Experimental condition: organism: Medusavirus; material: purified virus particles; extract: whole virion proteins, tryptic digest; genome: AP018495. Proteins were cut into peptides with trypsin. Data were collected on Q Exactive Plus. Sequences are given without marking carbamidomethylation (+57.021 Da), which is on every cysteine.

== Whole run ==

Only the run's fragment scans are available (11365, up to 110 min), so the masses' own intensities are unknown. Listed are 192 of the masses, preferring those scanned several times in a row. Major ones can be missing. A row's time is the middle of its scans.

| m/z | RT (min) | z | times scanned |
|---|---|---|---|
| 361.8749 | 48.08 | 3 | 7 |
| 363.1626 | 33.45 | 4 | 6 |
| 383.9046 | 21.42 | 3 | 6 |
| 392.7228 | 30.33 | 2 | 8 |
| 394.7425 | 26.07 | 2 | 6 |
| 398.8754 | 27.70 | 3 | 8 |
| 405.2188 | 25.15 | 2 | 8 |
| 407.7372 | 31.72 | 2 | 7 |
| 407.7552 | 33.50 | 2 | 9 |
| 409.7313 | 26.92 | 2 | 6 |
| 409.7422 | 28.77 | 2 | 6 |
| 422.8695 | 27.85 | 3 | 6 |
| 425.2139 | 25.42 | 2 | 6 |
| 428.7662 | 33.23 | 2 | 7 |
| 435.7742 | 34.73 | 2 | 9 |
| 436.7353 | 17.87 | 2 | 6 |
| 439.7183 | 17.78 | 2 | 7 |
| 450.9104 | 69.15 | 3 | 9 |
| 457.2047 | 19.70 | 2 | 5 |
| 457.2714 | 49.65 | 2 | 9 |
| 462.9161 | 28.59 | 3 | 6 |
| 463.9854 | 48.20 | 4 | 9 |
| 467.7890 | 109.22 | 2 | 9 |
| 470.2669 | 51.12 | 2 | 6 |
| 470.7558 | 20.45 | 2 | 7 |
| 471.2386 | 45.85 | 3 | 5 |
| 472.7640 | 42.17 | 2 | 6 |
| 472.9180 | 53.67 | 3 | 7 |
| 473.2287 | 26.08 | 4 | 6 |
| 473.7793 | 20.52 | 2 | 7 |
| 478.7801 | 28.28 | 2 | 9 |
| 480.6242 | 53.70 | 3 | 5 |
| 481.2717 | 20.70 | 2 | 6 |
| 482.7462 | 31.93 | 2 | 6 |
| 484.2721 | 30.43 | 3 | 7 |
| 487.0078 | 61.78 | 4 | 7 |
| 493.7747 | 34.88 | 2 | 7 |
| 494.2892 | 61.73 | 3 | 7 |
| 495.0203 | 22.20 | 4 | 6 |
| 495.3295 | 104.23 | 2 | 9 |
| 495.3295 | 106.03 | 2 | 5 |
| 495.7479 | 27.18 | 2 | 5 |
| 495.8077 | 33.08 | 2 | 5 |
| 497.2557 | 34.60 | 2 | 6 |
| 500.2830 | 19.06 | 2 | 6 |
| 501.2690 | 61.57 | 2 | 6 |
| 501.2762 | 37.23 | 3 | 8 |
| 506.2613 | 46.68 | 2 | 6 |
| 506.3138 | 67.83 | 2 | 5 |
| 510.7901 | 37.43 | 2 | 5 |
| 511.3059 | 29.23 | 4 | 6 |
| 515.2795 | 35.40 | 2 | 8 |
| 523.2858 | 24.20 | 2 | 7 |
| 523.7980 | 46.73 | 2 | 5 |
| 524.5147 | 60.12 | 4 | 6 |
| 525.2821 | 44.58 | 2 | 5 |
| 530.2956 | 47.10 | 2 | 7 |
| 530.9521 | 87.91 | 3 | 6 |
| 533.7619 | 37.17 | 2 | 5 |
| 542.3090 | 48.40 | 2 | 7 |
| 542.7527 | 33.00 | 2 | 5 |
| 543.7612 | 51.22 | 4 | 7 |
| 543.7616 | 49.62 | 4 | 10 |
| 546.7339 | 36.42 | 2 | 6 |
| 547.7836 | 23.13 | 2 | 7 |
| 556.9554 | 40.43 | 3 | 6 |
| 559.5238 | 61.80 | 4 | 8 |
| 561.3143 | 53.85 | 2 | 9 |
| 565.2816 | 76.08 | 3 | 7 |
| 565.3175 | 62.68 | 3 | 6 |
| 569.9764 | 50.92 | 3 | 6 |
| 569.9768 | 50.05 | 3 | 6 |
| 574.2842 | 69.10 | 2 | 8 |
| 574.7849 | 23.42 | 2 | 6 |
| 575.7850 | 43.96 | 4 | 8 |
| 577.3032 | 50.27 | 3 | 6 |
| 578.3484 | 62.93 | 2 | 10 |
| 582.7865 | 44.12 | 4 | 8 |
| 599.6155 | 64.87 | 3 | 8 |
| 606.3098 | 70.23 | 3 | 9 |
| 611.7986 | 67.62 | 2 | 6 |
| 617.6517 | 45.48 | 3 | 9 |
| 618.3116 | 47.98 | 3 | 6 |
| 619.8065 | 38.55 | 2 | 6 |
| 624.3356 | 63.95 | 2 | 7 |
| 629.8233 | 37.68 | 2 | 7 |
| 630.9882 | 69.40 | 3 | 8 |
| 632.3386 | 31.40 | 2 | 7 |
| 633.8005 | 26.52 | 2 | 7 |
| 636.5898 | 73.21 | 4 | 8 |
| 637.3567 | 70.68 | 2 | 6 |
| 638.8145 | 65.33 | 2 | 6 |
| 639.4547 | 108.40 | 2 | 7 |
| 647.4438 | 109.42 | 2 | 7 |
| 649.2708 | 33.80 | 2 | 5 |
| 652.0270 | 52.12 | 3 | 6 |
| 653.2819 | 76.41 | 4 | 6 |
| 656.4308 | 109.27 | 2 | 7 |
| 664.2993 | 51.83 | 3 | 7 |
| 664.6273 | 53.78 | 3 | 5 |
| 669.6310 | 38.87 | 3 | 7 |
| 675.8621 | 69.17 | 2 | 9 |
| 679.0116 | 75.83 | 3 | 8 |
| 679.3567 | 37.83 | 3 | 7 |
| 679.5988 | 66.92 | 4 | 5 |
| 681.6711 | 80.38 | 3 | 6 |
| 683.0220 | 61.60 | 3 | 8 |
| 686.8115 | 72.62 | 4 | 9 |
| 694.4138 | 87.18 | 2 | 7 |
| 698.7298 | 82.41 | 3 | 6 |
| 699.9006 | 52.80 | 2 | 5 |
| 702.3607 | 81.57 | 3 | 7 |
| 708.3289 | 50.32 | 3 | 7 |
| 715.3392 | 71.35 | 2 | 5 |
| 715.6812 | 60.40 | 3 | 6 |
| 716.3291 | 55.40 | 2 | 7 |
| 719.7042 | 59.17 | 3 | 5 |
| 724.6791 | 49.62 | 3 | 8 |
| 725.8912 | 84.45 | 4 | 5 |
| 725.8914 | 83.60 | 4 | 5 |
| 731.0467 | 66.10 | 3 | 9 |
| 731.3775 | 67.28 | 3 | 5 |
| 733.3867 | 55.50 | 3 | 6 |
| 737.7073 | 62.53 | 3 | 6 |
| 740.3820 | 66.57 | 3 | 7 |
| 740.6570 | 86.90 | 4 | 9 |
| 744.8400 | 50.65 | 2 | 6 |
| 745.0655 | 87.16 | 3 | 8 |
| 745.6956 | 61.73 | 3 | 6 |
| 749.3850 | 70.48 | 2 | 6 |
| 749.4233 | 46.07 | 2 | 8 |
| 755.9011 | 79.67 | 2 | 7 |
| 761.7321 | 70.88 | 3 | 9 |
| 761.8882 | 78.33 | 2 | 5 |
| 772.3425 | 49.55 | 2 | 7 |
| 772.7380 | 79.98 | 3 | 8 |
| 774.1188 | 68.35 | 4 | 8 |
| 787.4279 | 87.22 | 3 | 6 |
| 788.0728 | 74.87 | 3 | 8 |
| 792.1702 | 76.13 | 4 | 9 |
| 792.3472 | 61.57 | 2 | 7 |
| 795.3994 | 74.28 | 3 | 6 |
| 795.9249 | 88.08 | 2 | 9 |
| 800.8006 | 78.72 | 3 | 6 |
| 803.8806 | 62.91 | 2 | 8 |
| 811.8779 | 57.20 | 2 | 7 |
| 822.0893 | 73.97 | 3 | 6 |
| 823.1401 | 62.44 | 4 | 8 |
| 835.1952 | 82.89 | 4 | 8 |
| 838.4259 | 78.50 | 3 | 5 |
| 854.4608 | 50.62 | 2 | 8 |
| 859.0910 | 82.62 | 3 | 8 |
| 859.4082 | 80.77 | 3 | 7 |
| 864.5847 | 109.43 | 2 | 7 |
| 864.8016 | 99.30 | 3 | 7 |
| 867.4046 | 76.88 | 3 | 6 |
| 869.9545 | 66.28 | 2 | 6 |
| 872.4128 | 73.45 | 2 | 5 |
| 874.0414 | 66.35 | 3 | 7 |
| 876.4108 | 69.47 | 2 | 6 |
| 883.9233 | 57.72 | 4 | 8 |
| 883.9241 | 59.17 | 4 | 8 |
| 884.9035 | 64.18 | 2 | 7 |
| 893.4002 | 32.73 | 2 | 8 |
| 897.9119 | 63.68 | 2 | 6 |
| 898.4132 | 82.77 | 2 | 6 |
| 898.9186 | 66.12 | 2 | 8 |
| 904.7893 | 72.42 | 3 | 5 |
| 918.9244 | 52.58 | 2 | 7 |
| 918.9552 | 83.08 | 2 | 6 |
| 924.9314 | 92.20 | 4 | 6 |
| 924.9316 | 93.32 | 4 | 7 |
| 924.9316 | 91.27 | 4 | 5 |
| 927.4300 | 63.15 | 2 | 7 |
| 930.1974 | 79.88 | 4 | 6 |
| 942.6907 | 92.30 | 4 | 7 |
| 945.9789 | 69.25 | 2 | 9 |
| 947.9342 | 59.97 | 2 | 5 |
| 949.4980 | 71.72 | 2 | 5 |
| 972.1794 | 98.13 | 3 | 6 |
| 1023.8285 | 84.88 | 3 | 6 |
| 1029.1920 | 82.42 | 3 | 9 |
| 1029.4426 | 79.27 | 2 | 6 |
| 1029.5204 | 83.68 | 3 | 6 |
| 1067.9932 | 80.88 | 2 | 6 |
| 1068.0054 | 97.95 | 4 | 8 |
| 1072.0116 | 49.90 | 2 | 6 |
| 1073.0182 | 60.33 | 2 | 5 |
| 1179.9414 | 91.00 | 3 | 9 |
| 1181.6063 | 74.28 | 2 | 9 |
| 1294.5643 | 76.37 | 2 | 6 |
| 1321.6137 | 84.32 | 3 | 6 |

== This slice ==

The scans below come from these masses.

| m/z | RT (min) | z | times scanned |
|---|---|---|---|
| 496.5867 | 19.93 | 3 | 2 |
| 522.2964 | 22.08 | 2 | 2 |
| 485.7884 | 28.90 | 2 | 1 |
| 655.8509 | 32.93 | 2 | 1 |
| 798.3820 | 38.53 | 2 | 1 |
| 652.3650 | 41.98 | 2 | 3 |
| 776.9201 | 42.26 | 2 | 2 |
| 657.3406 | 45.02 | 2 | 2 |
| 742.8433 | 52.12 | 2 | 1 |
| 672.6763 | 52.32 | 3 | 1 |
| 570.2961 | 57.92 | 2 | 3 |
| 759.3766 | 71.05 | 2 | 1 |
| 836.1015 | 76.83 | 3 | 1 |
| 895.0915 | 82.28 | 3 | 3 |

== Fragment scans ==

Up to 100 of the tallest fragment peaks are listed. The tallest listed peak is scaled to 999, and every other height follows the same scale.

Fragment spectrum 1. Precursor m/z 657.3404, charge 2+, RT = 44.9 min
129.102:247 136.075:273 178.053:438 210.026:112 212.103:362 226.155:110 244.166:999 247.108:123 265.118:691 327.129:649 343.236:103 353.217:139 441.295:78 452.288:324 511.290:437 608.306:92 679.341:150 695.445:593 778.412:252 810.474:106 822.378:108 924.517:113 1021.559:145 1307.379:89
Peak labels:
- 244.17: y2
- 343.24: y3
- 695.45: y7
- 810.47: y8
- 924.52: y9
- 1021.56: y10
- 511.29: y10^2
- 129.10: y1-H2O
- 226.16: y2-H2O
- 265.12: a2
- 212.10: PN internal
- 327.13: PND internal
- 353.22: PALA internal
- 452.29: PALAV internal
- 608.31: PNDPAL internal
- 136.08: immonium Y
Peptide: EYPNDPALAVPK
P(correct): 99%

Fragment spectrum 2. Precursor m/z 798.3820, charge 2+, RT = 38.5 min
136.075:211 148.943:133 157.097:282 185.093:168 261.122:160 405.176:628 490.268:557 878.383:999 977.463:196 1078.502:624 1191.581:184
Peak labels:
- 878.38: y9
- 977.46: y10
- 1078.50: y11
- 1191.58: y12
- 185.09: b2
- 405.18: b4
- 157.10: a2
- 261.12: PY internal
- 136.08: immonium Y
Peptide: SPYGITVGATNSDDAK
P(correct): 90%

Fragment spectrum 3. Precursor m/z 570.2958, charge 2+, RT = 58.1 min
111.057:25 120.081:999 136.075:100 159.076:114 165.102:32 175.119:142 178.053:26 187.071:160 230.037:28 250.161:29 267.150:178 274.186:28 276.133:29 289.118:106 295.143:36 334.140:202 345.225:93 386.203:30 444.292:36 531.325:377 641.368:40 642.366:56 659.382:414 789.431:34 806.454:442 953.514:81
Peak labels:
- 175.12: y1
- 274.19: y2
- 345.23: y3
- 444.29: y4
- 531.33: y5
- 659.38: y6
- 806.45: y7
- 953.51: y8
- 187.07: b2
- 334.14: b3
- 641.37: y6-H2O
- 789.43: y7-NH3
- 159.08: a2
- 267.15: FF-CO internal
- 276.13: FQ internal
- 295.14: FF internal
- 386.20: QSVA internal
- 120.08: immonium F
Peptide: DAFFQSVAVR
P(correct): 99%

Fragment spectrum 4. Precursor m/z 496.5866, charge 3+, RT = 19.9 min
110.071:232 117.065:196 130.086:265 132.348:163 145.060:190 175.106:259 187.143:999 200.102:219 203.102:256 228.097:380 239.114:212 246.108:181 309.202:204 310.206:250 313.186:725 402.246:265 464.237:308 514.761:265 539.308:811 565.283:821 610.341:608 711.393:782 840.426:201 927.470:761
Peak labels:
- 402.25: y3
- 539.31: y4
- 610.34: y5
- 711.39: y6
- 840.43: y7
- 927.47: y8
- 464.24: y8^2
- 514.76: y9^2
- 565.28: y10^2
- 145.06: b2
- 246.11: b3
- 228.10: b3-H2O
- 117.07: a2
- 175.11: TT-CO internal
- 203.10: TT internal
- 110.07: immonium H
Peptide: SGTITTSETAHNLR
P(correct): 99%

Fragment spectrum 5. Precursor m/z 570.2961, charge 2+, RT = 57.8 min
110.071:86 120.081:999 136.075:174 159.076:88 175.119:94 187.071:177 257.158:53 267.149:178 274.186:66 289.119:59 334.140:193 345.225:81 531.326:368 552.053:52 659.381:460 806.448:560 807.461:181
Same precursor as scan 3 and at about the same time. Shared peaks include that scan's b2, b3, y1, y2, y3, y5, y6 and y7.
Peak labels:
- 175.12: y1
- 274.19: y2
- 345.23: y3
- 531.33: y5
- 659.38: y6
- 806.45: y7
- 187.07: b2
- 334.14: b3
- 257.16: y2-NH3
- 159.08: a2
- 120.08: immonium F
Peptide: DAFFQSVAVR
P(correct): 99%

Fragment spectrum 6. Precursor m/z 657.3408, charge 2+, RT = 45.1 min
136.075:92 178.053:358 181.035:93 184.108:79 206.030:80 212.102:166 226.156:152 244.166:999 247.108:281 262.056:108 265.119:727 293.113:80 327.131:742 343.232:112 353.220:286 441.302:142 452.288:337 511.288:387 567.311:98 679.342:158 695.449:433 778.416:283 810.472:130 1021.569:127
Same precursor as scan 1 and at about the same time. Recurring here: scan 1's y2, y3, y7, y8, y10 and y10^2.
Peak labels:
- 244.17: y2
- 343.23: y3
- 695.45: y7
- 810.47: y8
- 1021.57: y10
- 511.29: y10^2
- 293.11: b2
- 226.16: y2-H2O
- 265.12: a2
- 184.11: PN-CO internal
- 212.10: PN internal
- 327.13: PND internal
- 353.22: PALA internal
- 452.29: PALAV internal
- 136.08: immonium Y
Peptide: EYPNDPALAVPK
P(correct): 90%

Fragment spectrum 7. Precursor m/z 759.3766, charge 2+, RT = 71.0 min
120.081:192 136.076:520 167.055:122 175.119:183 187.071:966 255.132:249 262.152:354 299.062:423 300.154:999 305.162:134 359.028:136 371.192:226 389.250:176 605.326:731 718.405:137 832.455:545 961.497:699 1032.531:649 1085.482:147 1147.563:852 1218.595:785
Peak labels:
- 175.12: y1
- 389.25: y3
- 605.33: y5
- 718.41: y6
- 832.46: y7
- 961.50: y8
- 1032.53: y9
- 1147.56: y10
- 1218.60: y11
- 187.07: b2
- 300.15: b3
- 371.19: b4
Peptide: DALADAENISETLR
P(correct): 99%

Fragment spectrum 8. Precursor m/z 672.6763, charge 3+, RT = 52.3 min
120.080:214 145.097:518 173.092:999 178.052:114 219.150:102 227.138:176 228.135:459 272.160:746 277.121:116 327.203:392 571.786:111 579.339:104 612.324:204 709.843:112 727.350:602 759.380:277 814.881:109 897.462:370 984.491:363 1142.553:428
Peak labels:
- 612.32: y5
- 727.35: y6
- 897.46: y8
- 984.49: y9
- 1142.55: y11
- 571.79: y11^2
- 709.84: y13^2
- 759.38: y14^2
- 173.09: b2
- 272.16: b3
- 814.88: y15-NH3^2
- 145.10: a2
- 228.14: VQ internal
- 277.12: FE internal
- 327.20: VVQ internal
- 120.08: immonium F
Peptide: TAVVQVFEGTSGIDAQHTR
P(correct): 99%

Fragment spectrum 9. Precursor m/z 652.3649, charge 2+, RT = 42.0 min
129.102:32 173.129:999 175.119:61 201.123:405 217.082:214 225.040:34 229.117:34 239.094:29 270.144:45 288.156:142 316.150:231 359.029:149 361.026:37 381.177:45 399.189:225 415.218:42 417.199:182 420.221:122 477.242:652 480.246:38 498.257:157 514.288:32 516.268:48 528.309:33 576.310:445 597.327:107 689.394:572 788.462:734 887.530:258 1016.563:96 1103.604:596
Peak labels:
- 175.12: y1
- 420.22: y4
- 477.24: y5
- 576.31: y6
- 689.39: y7
- 788.46: y8
- 887.53: y9
- 1103.60: y11
- 201.12: b2
- 288.16: b3
- 417.20: b4
- 516.27: b5
- 270.14: b3-H2O
- 399.19: b4-H2O
- 498.26: b5-H2O
- 597.33: b6-H2O
- 173.13: a2
- 217.08: SE internal
- 229.12: EV internal
- 316.15: VSE internal
- 415.22: VSEV internal
Peptide: TVSEVVLVGGSTR
P(correct): 99%

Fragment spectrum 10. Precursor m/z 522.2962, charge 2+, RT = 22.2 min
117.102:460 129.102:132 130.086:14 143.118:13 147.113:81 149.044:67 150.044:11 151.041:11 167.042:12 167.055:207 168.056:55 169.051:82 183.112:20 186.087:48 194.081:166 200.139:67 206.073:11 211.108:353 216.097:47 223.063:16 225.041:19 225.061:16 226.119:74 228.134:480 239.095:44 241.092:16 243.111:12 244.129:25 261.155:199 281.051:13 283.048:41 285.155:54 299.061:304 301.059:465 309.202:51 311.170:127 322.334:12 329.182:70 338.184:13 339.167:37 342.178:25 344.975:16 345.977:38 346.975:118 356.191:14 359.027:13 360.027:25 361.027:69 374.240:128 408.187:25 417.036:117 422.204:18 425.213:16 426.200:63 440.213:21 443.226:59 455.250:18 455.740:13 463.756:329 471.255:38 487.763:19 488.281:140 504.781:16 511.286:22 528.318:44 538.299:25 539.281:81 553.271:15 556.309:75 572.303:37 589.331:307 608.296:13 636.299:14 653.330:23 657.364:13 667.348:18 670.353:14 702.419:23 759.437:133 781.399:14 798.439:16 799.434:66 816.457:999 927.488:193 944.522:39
Peak labels:
- 147.11: y1
- 261.16: y2
- 374.24: y3
- 488.28: y4
- 589.33: y5
- 702.42: y6
- 759.44: y7
- 816.46: y8
- 944.52: y9
- 228.13: b2
- 285.16: b3
- 342.18: b4
- 556.31: b6
- 670.35: b7
- 129.10: y1-H2O
- 130.09: y1-NH3
- 244.13: y2-NH3
- 471.26: y4-NH3
- 572.30: y5-NH3
- 798.44: y8-H2O
- 799.43: y8-NH3
- 927.49: y9-NH3
- 463.76: y9-H2O^2
- 211.11: b2-NH3
- 538.30: b6-H2O
- 539.28: b6-NH3
- 653.33: b7-NH3
- 200.14: a2
- 186.09: QG internal
- 216.10: TN internal
- 311.17: ITN-H2O internal
- 329.18: ITN internal
- 356.19: QGGI internal
- 443.23: TNLN internal
Peptide: VQGGITNLNK
P(correct): 99%

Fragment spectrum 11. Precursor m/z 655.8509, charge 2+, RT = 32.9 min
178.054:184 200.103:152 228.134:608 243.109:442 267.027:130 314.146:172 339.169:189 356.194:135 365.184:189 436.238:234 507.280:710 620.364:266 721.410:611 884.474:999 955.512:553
Peak labels:
- 436.24: y4
- 507.28: y5
- 620.36: y6
- 721.41: y7
- 884.47: y8
- 955.51: y9
- 228.13: b2
- 356.19: b3
- 339.17: b3-NH3
- 200.10: QA internal
- 243.11: NQ internal
- 314.15: NQA internal
Peptide: INQAYTIATSTK
P(correct): 99%

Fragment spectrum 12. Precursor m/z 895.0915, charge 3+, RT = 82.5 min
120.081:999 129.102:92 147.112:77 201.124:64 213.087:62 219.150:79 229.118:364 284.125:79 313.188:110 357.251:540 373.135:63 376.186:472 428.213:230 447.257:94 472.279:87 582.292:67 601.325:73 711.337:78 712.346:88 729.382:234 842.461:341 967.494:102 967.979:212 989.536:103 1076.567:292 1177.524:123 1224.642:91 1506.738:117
Peak labels:
- 147.11: y1
- 357.25: y3
- 472.28: y4
- 601.33: y5
- 729.38: y6
- 842.46: y7
- 989.54: y8
- 1076.57: y9
- 1506.74: y13
- 967.49: y17^2
- 229.12: b2
- 376.19: b3
- 1177.52: b10
- 129.10: y1-H2O
- 712.35: y6-NH3
- 201.12: a2
- 213.09: DP internal
- 284.13: PGE internal
- 313.19: PSK internal
- 373.14: QED internal
- 428.21: DPSK internal
- 582.29: PSKDPG internal
- 120.08: immonium F
Peptide: IDFVCDPSKDPGEFSFLQEDPIK
P(correct): 99%

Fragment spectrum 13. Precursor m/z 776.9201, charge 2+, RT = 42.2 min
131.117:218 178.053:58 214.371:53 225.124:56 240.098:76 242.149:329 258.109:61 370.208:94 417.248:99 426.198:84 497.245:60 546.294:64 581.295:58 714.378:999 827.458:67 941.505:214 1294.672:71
Peak labels:
- 417.25: y4
- 546.29: y5
- 714.38: y7
- 827.46: y8
- 941.51: y9
- 242.15: b2
- 370.21: b3
- 1294.67: y12-NH3
- 225.12: b2-NH3
- 240.10: QE-H2O internal
- 258.11: QE internal
- 426.20: PAEQ internal
Peptide: LQQELNIPAEQAAK
P(correct): 99%

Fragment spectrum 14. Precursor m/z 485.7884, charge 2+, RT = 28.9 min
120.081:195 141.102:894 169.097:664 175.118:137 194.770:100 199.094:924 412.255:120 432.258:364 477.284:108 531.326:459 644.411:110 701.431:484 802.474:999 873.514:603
Peak labels:
- 175.12: y1
- 432.26: y4
- 531.33: y5
- 644.41: y6
- 701.43: y7
- 802.47: y8
- 873.51: y9
- 169.10: b2
- 141.10: a2
Peptide: PATGLVAVSR
P(correct): 99%

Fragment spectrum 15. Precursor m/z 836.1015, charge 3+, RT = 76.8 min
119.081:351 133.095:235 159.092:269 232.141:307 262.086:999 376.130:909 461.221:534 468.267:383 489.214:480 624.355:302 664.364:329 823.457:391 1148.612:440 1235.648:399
Peak labels:
- 232.14: y2
- 468.27: y4
- 624.36: y6
- 823.46: y8
- 1148.61: y11
- 1235.65: y12
- 262.09: b2
- 376.13: b3
- 489.21: b4
- 461.22: a4
Peptide: TCNILVAIEQQSPDIAQGVHVGR via the M+1 peak
P(correct): 90%

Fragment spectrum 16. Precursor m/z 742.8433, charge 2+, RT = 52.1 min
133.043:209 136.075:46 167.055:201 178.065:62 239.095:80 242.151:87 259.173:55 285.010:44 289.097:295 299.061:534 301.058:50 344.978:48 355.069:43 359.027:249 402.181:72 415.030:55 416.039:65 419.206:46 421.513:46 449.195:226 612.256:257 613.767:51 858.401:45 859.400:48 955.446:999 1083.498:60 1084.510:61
Peak labels:
- 449.20: y4
- 612.26: y5
- 858.40: y7
- 955.45: y8
- 1083.50: y9
- 242.15: b3
- 402.18: b4
- 613.77: y10-NH3^2
- 289.10: CQ internal
- 133.04: immonium C(cam)
- 136.08: immonium Y
- 859.40: y7 13C
- 1084.51: y9 13C
Peptide: AGLCQPFVYGGCR
P(correct): 99%

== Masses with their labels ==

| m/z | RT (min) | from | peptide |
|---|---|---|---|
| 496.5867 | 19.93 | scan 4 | SGTITTSETAHNLR |
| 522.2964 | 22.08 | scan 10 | VQGGITNLNK |
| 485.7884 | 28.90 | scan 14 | PATGLVAVSR |
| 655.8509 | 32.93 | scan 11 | INQAYTIATSTK |
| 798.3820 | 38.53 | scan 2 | SPYGITVGATNSDDAK |
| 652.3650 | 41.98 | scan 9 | TVSEVVLVGGSTR |
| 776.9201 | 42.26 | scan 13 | LQQELNIPAEQAAK |
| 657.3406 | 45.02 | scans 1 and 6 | EYPNDPALAVPK |
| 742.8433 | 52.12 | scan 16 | AGLCQPFVYGGCR |
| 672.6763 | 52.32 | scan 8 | TAVVQVFEGTSGIDAQHTR |
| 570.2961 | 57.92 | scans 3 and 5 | DAFFQSVAVR |
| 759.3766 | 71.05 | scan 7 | DALADAENISETLR |
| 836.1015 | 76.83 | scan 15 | TCNILVAIEQQSPDIAQGVHVGR via the M+1 peak |
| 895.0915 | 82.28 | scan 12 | IDFVCDPSKDPGEFSFLQEDPIK |